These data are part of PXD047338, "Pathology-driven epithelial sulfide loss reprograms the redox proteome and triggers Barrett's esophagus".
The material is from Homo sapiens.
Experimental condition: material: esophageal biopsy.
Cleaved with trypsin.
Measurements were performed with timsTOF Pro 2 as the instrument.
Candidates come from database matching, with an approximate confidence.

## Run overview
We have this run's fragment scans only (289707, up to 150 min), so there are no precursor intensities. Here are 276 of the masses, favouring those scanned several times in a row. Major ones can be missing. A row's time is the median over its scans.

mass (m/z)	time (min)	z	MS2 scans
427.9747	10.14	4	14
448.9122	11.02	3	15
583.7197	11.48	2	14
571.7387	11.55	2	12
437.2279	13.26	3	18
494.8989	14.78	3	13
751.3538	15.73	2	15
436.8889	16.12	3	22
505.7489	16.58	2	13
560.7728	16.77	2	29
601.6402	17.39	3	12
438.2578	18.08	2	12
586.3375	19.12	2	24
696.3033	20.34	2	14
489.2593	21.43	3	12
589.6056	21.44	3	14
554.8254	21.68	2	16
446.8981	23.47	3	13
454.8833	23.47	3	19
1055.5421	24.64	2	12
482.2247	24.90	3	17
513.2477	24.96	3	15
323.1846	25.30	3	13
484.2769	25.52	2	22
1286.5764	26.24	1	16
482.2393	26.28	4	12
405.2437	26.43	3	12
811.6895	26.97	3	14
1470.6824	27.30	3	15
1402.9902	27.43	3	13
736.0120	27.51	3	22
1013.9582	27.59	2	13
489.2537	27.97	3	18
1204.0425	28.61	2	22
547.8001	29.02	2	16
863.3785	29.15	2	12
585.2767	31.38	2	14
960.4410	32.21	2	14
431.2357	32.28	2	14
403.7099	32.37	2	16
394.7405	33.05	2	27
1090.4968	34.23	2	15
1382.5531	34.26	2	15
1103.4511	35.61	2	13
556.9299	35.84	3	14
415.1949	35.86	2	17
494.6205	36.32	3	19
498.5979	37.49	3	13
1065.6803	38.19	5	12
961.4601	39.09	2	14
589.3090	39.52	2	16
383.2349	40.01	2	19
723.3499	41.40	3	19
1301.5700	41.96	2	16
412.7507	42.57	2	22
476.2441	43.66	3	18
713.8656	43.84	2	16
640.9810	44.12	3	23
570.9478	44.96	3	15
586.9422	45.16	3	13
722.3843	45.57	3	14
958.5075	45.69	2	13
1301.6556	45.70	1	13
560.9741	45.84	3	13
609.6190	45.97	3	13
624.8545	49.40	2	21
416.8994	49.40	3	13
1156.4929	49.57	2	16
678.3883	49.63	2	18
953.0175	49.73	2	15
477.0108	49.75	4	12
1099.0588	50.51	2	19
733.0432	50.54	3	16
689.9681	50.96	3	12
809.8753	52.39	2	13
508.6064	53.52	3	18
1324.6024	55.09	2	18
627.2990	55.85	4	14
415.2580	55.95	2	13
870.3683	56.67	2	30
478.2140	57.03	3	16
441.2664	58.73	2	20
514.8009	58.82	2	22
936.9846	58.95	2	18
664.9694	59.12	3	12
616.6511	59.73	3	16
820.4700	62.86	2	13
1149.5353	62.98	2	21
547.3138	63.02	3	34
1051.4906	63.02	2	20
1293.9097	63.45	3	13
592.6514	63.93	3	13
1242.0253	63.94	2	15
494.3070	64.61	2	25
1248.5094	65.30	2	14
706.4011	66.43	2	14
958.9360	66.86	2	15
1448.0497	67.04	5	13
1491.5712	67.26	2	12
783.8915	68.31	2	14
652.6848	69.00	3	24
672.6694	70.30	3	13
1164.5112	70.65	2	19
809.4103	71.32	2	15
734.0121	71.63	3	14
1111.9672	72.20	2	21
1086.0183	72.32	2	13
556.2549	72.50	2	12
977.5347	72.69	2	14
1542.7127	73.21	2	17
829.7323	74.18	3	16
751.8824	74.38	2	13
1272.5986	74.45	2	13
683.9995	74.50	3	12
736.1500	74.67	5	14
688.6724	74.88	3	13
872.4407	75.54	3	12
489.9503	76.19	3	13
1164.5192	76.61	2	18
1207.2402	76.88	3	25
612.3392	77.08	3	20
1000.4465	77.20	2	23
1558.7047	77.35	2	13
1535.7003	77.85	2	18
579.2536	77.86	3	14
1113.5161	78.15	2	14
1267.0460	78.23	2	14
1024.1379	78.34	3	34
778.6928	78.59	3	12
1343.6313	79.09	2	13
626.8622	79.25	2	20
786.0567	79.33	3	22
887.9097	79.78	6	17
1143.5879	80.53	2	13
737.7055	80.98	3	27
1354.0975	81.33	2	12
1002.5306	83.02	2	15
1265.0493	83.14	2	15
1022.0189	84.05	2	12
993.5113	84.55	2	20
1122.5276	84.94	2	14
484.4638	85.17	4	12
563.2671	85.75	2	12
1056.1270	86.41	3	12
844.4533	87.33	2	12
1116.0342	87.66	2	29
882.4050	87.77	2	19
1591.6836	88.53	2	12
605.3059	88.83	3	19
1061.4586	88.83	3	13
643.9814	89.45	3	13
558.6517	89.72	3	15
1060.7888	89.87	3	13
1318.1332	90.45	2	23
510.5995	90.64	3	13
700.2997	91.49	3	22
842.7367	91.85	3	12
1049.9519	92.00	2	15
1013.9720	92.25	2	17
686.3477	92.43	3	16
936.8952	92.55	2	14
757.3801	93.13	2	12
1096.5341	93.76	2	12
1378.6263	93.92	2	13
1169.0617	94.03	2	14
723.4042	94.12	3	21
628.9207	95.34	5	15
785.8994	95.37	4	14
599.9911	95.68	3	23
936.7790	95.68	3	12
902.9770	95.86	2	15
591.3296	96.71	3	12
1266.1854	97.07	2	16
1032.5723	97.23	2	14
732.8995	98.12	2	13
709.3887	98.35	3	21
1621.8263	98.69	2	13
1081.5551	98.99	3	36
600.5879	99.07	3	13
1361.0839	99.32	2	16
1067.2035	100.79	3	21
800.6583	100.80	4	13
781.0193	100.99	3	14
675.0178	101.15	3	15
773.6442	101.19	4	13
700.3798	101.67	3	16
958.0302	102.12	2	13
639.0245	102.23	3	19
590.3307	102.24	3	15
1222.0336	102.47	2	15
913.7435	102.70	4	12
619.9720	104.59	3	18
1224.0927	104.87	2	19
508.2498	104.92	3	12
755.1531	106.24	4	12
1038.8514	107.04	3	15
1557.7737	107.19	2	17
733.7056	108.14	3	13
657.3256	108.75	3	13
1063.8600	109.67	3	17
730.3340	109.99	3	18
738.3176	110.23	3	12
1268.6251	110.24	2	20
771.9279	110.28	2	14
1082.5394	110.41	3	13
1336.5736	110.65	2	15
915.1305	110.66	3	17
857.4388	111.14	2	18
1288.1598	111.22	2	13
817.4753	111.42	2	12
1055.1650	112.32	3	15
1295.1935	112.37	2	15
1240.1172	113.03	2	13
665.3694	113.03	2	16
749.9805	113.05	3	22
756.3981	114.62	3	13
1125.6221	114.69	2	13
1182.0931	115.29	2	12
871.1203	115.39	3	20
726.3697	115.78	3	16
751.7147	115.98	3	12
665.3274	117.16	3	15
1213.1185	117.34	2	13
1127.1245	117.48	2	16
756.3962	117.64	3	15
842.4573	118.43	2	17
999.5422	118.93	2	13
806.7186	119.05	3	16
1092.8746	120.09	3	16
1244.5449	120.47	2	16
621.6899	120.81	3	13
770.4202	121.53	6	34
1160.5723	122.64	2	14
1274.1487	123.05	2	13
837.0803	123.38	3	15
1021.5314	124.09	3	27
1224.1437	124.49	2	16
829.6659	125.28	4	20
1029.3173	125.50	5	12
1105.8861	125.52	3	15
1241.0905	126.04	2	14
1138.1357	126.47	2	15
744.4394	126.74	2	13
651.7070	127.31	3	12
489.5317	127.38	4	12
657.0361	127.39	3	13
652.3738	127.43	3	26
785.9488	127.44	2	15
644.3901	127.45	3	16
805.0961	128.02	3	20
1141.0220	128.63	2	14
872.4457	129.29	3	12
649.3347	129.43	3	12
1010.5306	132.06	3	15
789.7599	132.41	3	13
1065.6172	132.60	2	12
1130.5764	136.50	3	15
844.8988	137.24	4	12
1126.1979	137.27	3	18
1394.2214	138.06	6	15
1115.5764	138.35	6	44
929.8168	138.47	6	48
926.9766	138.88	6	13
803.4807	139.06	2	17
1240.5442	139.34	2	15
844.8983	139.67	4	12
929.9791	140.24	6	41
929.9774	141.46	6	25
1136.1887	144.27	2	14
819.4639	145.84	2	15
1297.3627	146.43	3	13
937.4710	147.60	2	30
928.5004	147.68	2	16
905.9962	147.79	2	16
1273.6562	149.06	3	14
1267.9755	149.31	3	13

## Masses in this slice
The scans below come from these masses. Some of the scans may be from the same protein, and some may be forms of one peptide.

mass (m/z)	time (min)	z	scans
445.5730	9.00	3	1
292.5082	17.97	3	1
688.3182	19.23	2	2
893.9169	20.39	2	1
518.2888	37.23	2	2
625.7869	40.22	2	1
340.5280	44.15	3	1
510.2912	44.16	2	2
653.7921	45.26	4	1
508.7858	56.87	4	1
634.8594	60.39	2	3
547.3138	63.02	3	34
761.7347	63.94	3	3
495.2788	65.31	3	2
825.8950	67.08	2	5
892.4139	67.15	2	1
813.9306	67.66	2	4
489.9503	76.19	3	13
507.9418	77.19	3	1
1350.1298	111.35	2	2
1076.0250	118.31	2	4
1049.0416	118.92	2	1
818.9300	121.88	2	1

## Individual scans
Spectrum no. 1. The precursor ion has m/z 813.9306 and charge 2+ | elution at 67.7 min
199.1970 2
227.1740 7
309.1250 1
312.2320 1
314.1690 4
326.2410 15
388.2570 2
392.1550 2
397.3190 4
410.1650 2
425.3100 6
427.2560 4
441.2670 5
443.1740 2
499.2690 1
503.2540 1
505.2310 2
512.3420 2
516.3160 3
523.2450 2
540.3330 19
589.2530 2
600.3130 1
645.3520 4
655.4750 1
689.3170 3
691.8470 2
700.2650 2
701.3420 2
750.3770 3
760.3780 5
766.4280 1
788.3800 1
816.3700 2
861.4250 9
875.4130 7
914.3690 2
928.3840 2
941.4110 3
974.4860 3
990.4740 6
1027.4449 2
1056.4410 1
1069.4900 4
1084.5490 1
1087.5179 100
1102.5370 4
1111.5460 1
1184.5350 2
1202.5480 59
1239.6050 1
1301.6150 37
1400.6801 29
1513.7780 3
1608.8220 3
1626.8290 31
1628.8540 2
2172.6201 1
Ranking:
1. LLVVDPETDEQLQK, probability 99%
What each peak is: {"1087.5179": "y9", "1202.5480": "y10", "1301.6150": "y11", "1400.6801": "y12", "540.3330": "b5", "326.2410": "b3", "861.4250": "y7", "227.1740": "b2", "425.3100": "b4", "990.4740": "y8", "760.3780": "y6", "314.1690": "internal VVD", "645.3520": "y5", "427.2560": "internal LVVD", "516.3160": "y4", "1513.7780": "y13", "691.8470": "y12-H2O++", "443.1740": "internal DPET", "1184.5350": "y10-H2O", "388.2570": "y3", "512.3420": "a5", "1239.6050": "b11", "766.4280": "b7", "1111.5460": "b10"}

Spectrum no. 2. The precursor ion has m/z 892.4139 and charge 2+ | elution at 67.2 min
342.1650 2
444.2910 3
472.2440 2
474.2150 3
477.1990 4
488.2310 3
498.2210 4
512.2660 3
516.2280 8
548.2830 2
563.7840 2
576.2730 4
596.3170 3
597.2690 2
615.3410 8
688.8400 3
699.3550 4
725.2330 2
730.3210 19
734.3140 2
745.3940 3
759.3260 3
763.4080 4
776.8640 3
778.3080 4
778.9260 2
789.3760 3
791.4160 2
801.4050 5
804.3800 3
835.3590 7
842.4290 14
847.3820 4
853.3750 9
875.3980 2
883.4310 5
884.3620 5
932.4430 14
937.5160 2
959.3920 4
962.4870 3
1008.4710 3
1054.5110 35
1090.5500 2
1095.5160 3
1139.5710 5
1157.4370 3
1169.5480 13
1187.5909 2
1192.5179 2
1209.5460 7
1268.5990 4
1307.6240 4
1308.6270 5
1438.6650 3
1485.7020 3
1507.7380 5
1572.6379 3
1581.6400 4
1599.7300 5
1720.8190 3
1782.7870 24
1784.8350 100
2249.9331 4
Ranking:
1. ALDSEVDPDPEGDLGVR, probability 90%
What each peak is: {"1054.5110": "y10", "730.3210": "b7", "842.4290": "y8", "1169.5480": "y11", "516.2280": "b5", "1599.7300": "y15", "883.4310": "parent-H2O++", "1268.5990": "y12", "498.2210": "b5-H2O", "576.2730": "y11-H2O++", "745.3940": "y7", "444.2910": "y4", "488.2310": "a5"}

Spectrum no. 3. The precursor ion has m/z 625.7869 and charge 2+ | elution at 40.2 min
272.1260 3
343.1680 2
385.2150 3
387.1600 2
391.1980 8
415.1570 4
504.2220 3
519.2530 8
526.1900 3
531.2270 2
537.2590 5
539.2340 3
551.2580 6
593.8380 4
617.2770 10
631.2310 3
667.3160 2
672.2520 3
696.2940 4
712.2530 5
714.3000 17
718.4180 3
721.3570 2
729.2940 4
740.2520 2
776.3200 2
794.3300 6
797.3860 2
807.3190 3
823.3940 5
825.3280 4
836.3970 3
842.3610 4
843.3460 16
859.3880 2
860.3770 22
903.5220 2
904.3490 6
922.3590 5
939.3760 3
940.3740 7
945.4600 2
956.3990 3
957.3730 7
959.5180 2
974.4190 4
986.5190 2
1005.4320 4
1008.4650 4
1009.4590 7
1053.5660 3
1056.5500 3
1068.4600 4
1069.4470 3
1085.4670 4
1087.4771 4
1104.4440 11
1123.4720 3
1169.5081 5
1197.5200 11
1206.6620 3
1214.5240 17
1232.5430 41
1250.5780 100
Ranking:
1. FKDLGEENFK + an aluminium ion in place of three protons (+23.958 Da) (site open), probability 90%
What each peak is: {"860.3770": "y7", "714.3000": "b6", "843.3460": "b7", "1104.4440": "b9", "617.2770": "parent-NH3++", "519.2530": "y4-H2O", "391.1980": "b3", "940.3740": "b8-NH3", "957.3730": "b8", "537.2590": "y4", "842.3610": "y7-H2O", "825.3280": "b7-H2O", "696.2940": "b6-H2O", "1085.4670": "y9-H2O", "672.2520": "y5-H2O", "939.3760": "b8-H2O"}

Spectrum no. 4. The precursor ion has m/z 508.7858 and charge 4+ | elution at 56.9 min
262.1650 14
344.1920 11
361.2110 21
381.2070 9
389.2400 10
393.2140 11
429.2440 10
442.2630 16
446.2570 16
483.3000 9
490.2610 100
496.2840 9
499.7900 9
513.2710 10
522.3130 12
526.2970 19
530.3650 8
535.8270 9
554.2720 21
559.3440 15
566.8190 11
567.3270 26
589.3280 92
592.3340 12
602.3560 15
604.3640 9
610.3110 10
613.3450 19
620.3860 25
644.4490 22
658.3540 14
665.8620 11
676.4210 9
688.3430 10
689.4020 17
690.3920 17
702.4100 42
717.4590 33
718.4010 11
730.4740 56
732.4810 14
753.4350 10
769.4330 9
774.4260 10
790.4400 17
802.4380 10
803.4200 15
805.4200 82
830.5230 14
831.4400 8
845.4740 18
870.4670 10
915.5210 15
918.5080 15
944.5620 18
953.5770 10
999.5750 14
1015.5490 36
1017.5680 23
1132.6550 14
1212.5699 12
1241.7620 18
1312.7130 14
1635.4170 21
Ranking:
1. YTKKVPQVSTPTLVEVSR, probability 99%
What each peak is: {"490.2610": "y4", "589.3280": "y5", "702.4100": "y6", "620.3860": "b5", "845.4740": "b7", "944.5620": "b8", "602.3560": "b5-H2O", "658.3540": "y12++", "1132.6550": "b10", "1312.7130": "b12-H2O", "344.1920": "y3-NH3", "566.8190": "b10++", "393.2140": "b3", "665.8620": "b12++"}

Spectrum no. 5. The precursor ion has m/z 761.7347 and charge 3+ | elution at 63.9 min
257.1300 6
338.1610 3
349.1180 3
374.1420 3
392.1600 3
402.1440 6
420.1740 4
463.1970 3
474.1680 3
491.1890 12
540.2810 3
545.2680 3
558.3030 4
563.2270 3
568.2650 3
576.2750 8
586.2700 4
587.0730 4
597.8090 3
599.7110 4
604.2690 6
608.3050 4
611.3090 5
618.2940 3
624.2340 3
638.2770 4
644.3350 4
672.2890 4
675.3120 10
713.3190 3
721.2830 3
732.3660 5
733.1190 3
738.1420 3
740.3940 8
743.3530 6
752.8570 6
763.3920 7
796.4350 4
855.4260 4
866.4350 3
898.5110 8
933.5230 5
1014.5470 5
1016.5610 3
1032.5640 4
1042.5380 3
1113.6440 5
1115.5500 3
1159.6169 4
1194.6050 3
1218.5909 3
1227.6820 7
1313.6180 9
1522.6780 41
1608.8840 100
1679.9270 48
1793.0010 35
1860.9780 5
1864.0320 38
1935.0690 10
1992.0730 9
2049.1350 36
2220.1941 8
Ranking:
1. SM[Oxidation]GGAAIAPPTSLVEKDKELPR, probability 90%
What each peak is: {"1608.8840": "y14", "1679.9270": "y15", "1864.0320": "y17", "2049.1350": "y20", "1793.0010": "y16", "491.1890": "b6", "675.3120": "b8", "1935.0690": "y18", "1992.0730": "y19", "740.3940": "y6-NH3", "576.2750": "a7", "604.2690": "b7", "402.1440": "b5-H2O", "611.3090": "b8-CH4SO", "1014.5470": "y8", "1113.6440": "y9", "586.2700": "b7-H2O", "796.4350": "y14-NH3++", "349.1180": "b4", "1016.5610": "y20-NH3++", "463.1970": "a6"}

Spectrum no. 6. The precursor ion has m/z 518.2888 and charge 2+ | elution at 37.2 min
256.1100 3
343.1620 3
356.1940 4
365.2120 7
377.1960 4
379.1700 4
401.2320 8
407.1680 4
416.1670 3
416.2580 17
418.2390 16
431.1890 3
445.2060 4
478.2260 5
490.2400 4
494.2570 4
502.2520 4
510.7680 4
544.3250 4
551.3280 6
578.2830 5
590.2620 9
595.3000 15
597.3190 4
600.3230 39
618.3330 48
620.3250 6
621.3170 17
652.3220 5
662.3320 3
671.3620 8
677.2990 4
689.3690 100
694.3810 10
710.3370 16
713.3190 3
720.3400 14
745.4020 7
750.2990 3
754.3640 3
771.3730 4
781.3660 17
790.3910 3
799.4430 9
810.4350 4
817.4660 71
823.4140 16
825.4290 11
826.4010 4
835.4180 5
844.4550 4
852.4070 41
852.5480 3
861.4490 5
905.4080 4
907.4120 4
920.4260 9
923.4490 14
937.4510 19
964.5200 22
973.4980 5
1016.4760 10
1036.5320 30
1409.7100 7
Ranking:
1. AFKAW[Oxidation]AVAR, probability 90%
What each peak is: {"689.3690": "y6", "817.4660": "y7", "618.3330": "y5", "964.5200": "y8", "416.2580": "y4", "418.2390": "b4", "620.3250": "b5", "861.4490": "b8"}

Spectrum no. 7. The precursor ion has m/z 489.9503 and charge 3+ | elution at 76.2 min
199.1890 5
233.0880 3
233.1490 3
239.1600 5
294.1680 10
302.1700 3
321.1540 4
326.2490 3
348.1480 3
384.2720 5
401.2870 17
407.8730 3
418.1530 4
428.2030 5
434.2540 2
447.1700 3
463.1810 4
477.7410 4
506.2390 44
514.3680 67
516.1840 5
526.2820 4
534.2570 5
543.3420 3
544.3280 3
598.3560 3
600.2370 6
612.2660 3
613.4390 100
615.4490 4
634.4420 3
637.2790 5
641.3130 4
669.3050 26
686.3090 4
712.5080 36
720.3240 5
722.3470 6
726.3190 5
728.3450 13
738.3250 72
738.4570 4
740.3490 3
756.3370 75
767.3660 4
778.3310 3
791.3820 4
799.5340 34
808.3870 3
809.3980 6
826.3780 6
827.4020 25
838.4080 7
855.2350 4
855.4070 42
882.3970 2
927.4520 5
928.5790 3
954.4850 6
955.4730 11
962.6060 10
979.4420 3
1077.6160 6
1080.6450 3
Ranking:
1. RHPDYSVVLLLR, probability 99%
What each peak is: {"613.4390": "y5", "756.3370": "b6", "738.3250": "b6-H2O", "514.3680": "y4", "506.2390": "b4", "855.4070": "b7", "712.5080": "y6", "799.5340": "y7", "669.3050": "b5", "401.2870": "y3", "728.3450": "a6", "962.6060": "y8", "294.1680": "b2", "1077.6160": "y9", "954.4850": "b8", "428.2030": "b7++", "641.3130": "a5", "463.1810": "internal PDYS", "477.7410": "b8++"}

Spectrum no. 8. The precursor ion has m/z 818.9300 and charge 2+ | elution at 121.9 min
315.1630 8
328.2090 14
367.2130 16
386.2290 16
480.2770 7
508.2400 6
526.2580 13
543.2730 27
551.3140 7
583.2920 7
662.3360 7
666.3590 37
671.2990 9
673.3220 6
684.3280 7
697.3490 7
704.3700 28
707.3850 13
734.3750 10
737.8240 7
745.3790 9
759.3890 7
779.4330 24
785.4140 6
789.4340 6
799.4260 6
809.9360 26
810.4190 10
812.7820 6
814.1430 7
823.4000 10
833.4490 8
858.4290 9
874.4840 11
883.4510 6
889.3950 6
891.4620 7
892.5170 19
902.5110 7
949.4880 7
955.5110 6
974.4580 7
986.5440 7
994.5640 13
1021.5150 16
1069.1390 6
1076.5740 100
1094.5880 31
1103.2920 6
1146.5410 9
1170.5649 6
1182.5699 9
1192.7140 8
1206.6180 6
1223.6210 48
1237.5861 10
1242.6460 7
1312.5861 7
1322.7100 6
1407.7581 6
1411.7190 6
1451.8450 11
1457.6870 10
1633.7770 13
Ranking:
1. VTNVEW[Oxidation]LLDALYGK, probability 90%
What each peak is: {"1076.5740": "y9-H2O", "1223.6210": "y10", "1094.5880": "y9", "543.2730": "b5", "809.9360": "parent-H2O++", "779.4330": "y7", "892.5170": "y8", "874.4840": "y8-H2O", "810.4190": "parent-NH3++", "858.4290": "b7", "315.1630": "b3", "551.3140": "y5", "480.2770": "y4", "1322.7100": "y11"}

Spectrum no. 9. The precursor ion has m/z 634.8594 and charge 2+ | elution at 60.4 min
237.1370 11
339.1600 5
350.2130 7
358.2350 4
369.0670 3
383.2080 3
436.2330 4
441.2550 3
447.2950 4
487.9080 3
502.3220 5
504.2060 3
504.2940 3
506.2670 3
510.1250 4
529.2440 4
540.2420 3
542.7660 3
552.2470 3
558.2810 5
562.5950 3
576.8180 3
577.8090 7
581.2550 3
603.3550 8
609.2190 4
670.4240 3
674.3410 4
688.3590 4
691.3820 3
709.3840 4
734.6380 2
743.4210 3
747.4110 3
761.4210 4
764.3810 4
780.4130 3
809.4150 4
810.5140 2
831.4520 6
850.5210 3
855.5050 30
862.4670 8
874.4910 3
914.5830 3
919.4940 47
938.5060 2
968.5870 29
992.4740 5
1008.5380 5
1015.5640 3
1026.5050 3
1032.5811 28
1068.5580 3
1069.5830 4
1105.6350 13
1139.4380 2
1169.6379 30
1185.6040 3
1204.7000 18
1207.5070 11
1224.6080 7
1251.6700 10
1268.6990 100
Ranking:
1. VHIGQVIM[Oxidation]SIR, probability 90%
What each peak is: {"1268.6990": "parent", "919.4940": "y8", "1169.6379": "y10", "968.5870": "y9-CH4SO", "1032.5811": "y9", "1105.6350": "y10-CH4SO", "237.1370": "b2", "862.4670": "y7", "350.2130": "b3", "670.4240": "y6-CH4SO", "576.8180": "y10-NH3++", "1015.5640": "y9-NH3"}

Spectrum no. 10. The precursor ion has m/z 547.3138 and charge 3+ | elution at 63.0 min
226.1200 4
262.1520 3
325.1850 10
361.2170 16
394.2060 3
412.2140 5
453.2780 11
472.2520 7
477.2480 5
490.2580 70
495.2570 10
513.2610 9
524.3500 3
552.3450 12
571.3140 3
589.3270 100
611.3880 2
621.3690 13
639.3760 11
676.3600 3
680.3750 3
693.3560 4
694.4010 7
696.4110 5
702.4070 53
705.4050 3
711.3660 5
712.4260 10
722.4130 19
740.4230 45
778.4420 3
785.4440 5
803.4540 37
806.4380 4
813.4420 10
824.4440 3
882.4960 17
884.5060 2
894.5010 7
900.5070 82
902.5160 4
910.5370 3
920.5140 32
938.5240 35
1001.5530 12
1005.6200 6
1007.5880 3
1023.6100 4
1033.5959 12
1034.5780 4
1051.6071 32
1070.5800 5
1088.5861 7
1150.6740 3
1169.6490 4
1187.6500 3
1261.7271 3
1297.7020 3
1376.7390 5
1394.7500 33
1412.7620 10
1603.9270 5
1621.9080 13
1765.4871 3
Relative to scan 4, the neutral mass is about 392.19 Da lighter. The peaks in common include scan 4's y4, y5 and y6. Moved by the same mass: scan 4's b7 to 453.2780 (b4 here).
Ranking:
1. KVPQVSTPTLVEVSR, probability 99%
What each peak is: {"589.3270": "y5", "900.5070": "y8", "490.2580": "y4", "702.4070": "y6", "740.4230": "b7", "803.4540": "y7", "938.5240": "b9", "1394.7500": "y13-H2O", "1051.6071": "b10", "920.5140": "b9-H2O", "722.4130": "b7-H2O", "882.4960": "y8-H2O", "361.2170": "y3", "621.3690": "b6-H2O", "1001.5530": "y9", "1033.5959": "b10-H2O", "552.3450": "b5", "639.3760": "b6", "453.2780": "b4", "325.1850": "internal VPQ", "712.4260": "a7", "1412.7620": "y13", "513.2610": "internal PQVST", "472.2520": "y4-H2O", "1088.5861": "y10", "1070.5800": "y10-H2O", "785.4440": "y7-H2O", "412.2140": "internal PQVS", "1169.6490": "y11-H2O", "1034.5780": "b10-NH3", "1023.6100": "a10", "1150.6740": "b11", "524.3500": "a5", "1187.6500": "y11", "571.3140": "y5-H2O", "1297.7020": "y12-H2O", "262.1520": "y2"}

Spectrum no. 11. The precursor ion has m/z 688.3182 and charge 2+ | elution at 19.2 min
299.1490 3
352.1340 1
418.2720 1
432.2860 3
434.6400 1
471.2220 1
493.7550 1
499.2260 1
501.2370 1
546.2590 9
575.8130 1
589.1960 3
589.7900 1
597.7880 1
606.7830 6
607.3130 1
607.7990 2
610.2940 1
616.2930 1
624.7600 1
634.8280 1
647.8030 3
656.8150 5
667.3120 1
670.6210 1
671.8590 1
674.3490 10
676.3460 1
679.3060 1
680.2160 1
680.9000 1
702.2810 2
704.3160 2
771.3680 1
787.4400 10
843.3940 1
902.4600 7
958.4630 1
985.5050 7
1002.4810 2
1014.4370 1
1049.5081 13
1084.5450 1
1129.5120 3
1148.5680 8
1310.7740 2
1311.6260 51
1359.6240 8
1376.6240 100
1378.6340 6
Ranking:
1. YYM[Oxidation]DLKENQR, probability 99%
What each peak is: {"1049.5081": "y8", "787.4400": "y6", "674.3490": "y5", "546.2590": "y4", "1148.5680": "y9-CH4SO", "902.4600": "y7", "985.5050": "y8-CH4SO", "606.7830": "y9++", "589.1960": "b4", "702.2810": "b5", "597.7880": "y9-H2O++", "679.3060": "parent-H2O++"}

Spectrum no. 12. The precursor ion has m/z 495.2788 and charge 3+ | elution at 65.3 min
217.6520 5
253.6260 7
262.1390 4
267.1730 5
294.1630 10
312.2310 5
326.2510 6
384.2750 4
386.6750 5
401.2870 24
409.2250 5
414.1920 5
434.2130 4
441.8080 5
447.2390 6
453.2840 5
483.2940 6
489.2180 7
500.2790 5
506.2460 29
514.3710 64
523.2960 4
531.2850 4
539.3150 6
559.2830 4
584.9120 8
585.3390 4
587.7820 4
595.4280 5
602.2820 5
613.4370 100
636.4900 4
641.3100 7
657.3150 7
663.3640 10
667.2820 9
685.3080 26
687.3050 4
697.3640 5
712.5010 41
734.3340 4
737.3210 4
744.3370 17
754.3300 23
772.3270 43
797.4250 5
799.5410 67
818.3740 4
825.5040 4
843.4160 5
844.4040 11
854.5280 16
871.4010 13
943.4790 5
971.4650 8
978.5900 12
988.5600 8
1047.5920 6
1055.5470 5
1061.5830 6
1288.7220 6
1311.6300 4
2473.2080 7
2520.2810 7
Ranking: unknown

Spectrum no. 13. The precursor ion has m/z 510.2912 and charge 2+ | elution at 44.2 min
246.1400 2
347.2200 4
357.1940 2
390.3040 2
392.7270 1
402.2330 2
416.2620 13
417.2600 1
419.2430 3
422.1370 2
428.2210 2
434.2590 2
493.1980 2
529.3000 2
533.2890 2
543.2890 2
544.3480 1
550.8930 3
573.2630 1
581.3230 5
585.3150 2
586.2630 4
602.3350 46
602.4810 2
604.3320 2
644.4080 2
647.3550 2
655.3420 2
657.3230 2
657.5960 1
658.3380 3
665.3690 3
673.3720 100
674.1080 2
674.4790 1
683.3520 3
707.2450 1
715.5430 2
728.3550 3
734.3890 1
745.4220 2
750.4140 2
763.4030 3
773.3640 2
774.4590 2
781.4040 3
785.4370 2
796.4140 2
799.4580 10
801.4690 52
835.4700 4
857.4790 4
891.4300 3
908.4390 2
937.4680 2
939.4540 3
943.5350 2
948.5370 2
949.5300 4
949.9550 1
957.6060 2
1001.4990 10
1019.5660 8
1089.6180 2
Against scan 6, this peptide measures about 16.00 Da lighter. Recurring here: that scan's y4. Moved by the same mass: that scan's b5 to 604.3320, y5 to 602.3350, y6 to 673.3720, y7 to 801.4690, y8 to 948.5370.
Ranking:
1. AFKAWAVAR, probability 99%
What each peak is: {"673.3720": "y6", "801.4690": "y7", "602.3350": "y5", "416.2620": "y4", "658.3380": "b6-NH3", "948.5370": "y8", "604.3320": "b5", "585.3150": "y5-NH3", "392.7270": "y7-NH3++"}

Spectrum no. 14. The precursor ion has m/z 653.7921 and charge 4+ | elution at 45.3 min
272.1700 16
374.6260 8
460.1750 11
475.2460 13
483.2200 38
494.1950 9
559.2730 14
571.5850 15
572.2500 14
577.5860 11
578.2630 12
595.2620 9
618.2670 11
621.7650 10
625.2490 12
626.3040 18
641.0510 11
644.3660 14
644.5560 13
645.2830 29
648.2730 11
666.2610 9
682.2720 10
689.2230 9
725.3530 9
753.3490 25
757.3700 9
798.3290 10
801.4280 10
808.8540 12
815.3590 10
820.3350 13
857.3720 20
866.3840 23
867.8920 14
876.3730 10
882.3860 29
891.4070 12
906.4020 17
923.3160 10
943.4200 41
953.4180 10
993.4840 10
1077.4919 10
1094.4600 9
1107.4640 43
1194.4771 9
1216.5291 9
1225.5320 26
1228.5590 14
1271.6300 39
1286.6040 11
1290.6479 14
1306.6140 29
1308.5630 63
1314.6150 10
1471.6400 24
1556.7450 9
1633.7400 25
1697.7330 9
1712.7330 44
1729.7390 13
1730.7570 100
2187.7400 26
Ranking:
1. AQEAPGQAEPPAAAEVQGAGNENEPR, carrying an aluminium ion in place of three protons (+23.958 Da) at an undetermined site, probability 40%
What each peak is: {"1730.7570": "y17", "1712.7330": "y17-H2O", "943.4200": "y9", "483.2200": "internal PGQAE", "882.3860": "b9", "753.3490": "b8", "857.3720": "y17-NH3++", "272.1700": "y2", "798.3290": "y7-NH3", "815.3590": "y7", "725.3530": "a8"}

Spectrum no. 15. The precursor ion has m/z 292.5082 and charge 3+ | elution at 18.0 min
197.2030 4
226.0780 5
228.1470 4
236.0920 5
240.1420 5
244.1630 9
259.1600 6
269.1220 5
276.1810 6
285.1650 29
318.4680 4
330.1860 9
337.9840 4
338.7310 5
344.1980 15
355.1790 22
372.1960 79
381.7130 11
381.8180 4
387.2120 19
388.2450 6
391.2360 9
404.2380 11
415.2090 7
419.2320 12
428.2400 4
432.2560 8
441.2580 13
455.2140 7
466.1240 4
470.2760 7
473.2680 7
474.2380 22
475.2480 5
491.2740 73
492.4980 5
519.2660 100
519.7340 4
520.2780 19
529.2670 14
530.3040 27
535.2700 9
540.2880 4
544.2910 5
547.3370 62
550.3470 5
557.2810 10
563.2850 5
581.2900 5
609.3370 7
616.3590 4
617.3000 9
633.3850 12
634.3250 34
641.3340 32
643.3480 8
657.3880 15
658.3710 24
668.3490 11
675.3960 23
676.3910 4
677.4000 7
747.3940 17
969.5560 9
Ranking:
1. LSQRFPK, probability 98%
What each peak is: {"547.3370": "y4", "530.3040": "y4-NH3", "658.3710": "y5-NH3", "675.3960": "y5", "381.7130": "y6++", "244.1630": "y2", "391.2360": "y3"}

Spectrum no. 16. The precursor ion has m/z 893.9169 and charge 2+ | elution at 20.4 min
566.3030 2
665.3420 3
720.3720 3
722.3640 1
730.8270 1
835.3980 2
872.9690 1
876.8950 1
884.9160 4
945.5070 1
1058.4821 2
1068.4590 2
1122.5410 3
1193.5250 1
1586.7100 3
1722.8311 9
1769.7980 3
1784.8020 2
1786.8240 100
Ranking:
1. TVQQHAGETDPVTTM[Oxidation]R, probability 90%
What each peak is: {"884.9160": "parent-H2O++", "665.3420": "b6", "1586.7100": "y14", "720.3720": "y6", "835.3980": "y7", "1193.5250": "y11", "722.3640": "b7"}

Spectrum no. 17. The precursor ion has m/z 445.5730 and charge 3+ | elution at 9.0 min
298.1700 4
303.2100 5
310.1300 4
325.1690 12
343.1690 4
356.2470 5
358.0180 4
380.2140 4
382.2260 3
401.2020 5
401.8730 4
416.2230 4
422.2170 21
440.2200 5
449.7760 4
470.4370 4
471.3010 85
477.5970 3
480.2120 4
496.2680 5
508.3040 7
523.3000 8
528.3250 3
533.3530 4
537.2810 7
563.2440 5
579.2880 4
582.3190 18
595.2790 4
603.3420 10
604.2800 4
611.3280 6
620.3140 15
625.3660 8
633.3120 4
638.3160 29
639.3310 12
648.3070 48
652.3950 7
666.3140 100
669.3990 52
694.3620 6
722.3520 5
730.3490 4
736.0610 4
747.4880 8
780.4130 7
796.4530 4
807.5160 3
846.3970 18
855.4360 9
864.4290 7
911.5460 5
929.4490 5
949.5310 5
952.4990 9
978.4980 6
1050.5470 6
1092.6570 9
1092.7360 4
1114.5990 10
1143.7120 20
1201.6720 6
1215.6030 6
Ranking:
1. EGRPPEPTPAKR, probability 99%
What each peak is: {"666.3140": "b6", "471.3010": "y4", "669.3990": "y6", "648.3070": "b6-H2O", "638.3160": "a6", "422.2170": "b4-H2O", "846.3970": "b8-H2O", "603.3420": "y11++", "537.2810": "b5", "864.4290": "b8", "303.2100": "y2", "440.2200": "b4", "343.1690": "b3"}

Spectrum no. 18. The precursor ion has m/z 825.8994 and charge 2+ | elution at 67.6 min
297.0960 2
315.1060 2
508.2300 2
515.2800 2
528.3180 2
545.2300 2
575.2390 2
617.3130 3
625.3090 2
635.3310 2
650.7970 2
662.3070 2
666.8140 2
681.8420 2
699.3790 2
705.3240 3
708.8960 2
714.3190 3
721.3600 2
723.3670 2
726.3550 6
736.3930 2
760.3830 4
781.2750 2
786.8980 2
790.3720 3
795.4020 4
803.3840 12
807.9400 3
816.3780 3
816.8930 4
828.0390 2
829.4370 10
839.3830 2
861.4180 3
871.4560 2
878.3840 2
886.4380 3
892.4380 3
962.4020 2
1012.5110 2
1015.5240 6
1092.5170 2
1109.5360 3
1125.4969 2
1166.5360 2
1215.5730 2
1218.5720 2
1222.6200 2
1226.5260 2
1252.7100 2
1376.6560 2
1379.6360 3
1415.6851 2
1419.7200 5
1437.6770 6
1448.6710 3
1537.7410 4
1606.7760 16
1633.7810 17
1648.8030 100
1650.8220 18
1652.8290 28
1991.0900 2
Ranking:
1. LLVVDPETDEQLQK + an aluminium ion in place of three protons (+23.958 Da) (site open), probability 40%
What each peak is: {"1650.8220": "parent", "1537.7410": "y13", "816.8930": "parent-H2O++", "760.3830": "y6", "861.4180": "y7", "1376.6560": "b12", "1226.5260": "y10"}

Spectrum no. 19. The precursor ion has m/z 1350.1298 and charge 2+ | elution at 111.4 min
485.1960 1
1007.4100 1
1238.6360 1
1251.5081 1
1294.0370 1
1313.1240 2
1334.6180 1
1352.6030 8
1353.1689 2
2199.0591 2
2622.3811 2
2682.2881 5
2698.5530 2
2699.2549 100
Ranking:
1. QDSTAPSSTSSSDPILDFNISLAM[Oxidation]AK, probability 60%
What each peak is: {"2699.2549": "parent", "485.1960": "b5-H2O", "1238.6360": "y11", "1251.5081": "b13"}

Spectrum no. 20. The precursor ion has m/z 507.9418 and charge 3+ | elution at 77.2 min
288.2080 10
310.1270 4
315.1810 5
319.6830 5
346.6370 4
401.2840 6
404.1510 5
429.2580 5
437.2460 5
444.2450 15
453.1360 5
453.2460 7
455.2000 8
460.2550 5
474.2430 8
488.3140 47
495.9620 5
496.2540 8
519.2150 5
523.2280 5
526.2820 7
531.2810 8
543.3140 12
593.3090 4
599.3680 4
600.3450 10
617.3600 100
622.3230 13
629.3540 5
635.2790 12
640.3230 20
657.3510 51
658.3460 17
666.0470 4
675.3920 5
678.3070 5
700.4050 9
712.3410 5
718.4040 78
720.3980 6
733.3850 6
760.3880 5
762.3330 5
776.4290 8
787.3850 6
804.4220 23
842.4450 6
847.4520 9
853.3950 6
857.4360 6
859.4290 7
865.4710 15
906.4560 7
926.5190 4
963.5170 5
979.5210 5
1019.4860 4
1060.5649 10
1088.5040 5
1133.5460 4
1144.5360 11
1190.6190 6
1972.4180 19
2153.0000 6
Ranking:
1. KSVEVNFTESLLR, probability 99%
What each peak is: {"617.3600": "y5", "718.4040": "y6", "657.3510": "b6", "488.3140": "y4", "804.4220": "b7", "640.3230": "b6-NH3", "865.4710": "y7", "444.2450": "b4", "543.3140": "b5", "288.2080": "y2", "1060.5649": "y9-H2O", "600.3450": "y5-NH3", "847.4520": "y7-H2O", "700.4050": "y6-H2O", "531.2810": "y9-NH3++", "776.4290": "a7", "526.2820": "b5-NH3", "453.2460": "b8++", "401.2840": "y3", "1190.6190": "y10-NH3", "787.3850": "b7-NH3", "979.5210": "y8"}

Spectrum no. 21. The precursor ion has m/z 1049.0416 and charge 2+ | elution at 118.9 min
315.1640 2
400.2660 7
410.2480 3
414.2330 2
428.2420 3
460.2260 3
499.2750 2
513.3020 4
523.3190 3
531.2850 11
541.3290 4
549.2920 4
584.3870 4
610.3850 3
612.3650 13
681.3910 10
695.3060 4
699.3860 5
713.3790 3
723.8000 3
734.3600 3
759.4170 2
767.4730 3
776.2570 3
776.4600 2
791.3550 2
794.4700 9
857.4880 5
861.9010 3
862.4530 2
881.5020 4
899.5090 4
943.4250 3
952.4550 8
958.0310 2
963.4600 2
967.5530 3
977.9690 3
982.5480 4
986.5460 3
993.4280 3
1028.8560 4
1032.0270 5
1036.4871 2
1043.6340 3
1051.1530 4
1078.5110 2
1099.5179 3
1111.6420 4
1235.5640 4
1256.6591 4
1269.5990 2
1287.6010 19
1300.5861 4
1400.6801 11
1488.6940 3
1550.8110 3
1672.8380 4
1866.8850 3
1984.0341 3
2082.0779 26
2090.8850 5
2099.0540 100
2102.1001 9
Ranking:
1. IGGSILASLSTFQQM[Oxidation]WITK, probability 70%
2. IGGSILASLSTFQQMW[Oxidation]ITK, probability 20%
What each peak is for the leading candidate: {"612.3650": "b7", "681.3910": "b8-H2O", "794.4700": "b9-H2O", "699.3860": "b8", "899.5090": "b10", "982.5480": "b11-H2O", "881.5020": "b10-H2O", "541.3290": "b6", "734.3600": "y12-H2O++", "1984.0341": "y18", "428.2420": "b5", "523.3190": "b6-H2O", "315.1640": "b4"}

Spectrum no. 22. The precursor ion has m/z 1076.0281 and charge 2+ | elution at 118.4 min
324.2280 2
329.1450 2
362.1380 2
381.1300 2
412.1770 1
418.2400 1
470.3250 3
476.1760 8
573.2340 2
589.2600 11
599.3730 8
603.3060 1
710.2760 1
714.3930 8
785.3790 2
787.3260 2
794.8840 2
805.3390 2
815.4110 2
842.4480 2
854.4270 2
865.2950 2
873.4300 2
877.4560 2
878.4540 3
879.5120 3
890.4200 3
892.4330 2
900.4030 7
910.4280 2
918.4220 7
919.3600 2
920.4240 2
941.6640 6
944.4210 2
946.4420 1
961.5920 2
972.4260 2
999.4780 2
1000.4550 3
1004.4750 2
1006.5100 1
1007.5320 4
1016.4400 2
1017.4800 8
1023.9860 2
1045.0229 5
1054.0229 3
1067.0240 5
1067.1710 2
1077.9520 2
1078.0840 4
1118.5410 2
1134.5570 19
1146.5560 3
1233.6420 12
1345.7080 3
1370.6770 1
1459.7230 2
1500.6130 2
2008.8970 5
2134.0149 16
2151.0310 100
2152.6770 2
Ranking:
1. NVDM[Oxidation]LSELVQEYDEPILK, probability 99%
What each peak is: {"2151.0310": "parent", "1134.5570": "y9", "1233.6420": "y10", "589.2600": "b5", "714.3930": "y6", "476.1760": "b4", "1017.4800": "b9", "599.3730": "y5", "900.4030": "b8-H2O", "918.4220": "b8", "1067.0240": "parent-H2O++", "1000.4550": "b9-NH3", "890.4200": "a8", "470.3250": "y4", "787.3260": "b7-H2O", "805.3390": "b7", "329.1450": "b3", "999.4780": "b9-H2O", "362.1380": "internal VDM[Oxidation]", "324.2280": "internal PIL", "877.4560": "y7", "1006.5100": "y8", "412.1770": "b4-CH4SO"}

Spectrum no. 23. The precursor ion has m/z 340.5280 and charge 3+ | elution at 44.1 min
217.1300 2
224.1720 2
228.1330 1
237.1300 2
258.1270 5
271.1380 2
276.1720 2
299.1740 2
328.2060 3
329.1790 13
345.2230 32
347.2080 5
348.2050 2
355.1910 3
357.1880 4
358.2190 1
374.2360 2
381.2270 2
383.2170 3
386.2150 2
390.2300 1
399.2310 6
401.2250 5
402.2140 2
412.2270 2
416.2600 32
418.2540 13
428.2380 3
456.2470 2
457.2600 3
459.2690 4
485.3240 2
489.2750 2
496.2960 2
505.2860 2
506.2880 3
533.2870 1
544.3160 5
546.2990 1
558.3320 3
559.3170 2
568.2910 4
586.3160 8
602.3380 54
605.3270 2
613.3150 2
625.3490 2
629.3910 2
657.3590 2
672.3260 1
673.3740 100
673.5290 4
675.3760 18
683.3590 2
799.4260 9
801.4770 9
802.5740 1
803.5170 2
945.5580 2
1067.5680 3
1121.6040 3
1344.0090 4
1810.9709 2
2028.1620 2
Same neutral mass as scan 13, in a different charge state and at about the same time. Recurring here: that scan's y4, y5, y6 and y7.
Ranking:
1. AFKAWAVAR, probability 99%
What each peak is: {"673.3740": "y6", "602.3380": "y5", "345.2230": "y3", "416.2600": "y4", "329.1790": "b6-H2O++", "801.4770": "y7", "586.3160": "b5-H2O", "399.2310": "y4-NH3", "347.2080": "b3", "357.1880": "internal WAV", "386.2150": "internal KAW", "276.1720": "internal FK", "533.2870": "internal FKAW"}

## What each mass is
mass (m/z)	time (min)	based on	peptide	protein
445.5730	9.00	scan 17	EGRPPEPTPAKR	SRRM2
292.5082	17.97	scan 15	LSQRFPK	ALB
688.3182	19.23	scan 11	YYM[Oxidation]DLKENQR	PURA
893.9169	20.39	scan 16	TVQQHAGETDPVTTM[Oxidation]R	HAGH
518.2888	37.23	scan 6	AFKAW[Oxidation]AVAR	ALB
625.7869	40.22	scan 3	FKDLGEENFK with an aluminium ion in place of three protons (+23.958 Da); the site is not settled	ALB
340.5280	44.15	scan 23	AFKAWAVAR	ALB
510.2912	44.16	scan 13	AFKAWAVAR	ALB
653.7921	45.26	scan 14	AQEAPGQAEPPAAAEVQGAGNENEPR with an aluminium ion in place of three protons (+23.958 Da); the site is not settled (only a guess)	NHERF1, if the peptide is right
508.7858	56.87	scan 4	YTKKVPQVSTPTLVEVSR	ALB
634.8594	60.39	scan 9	VHIGQVIM[Oxidation]SIR	RPL10 (or a close relative)
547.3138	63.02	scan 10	KVPQVSTPTLVEVSR	ALB
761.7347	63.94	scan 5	SM[Oxidation]GGAAIAPPTSLVEKDKELPR	RBM17
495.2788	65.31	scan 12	not assigned	-
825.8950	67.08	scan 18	LLVVDPETDEQLQK with an aluminium ion in place of three protons (+23.958 Da); the site is not settled (only a guess)	NHERF1, if the peptide is right
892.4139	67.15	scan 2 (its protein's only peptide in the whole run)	ALDSEVDPDPEGDLGVR	SIGIRR (rests on one peptide)
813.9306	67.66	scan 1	LLVVDPETDEQLQK	NHERF1
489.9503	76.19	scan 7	RHPDYSVVLLLR	ALB
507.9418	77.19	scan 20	KSVEVNFTESLLR	PDCD10
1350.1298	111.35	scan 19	QDSTAPSSTSSSDPILDFNISLAM[Oxidation]AK (uncertain)	NHERF1, if the peptide is right
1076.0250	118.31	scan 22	NVDM[Oxidation]LSELVQEYDEPILK	NAP1L4
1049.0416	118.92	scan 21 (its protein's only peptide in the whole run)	IGGSILASLSTFQQM[Oxidation]WITK (site uncertain)	ACTA1 (rests on one peptide)
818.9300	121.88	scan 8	VTNVEW[Oxidation]LLDALYGK	PYCARD

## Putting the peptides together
- Scans 3, 4, 6, 7, 10, 13, 15 and 23: 6 peptides of Albumin (ALB, P02768). These scans cover residues 35-44, 234-249, 361-372 and 435-452 of its 609 residues.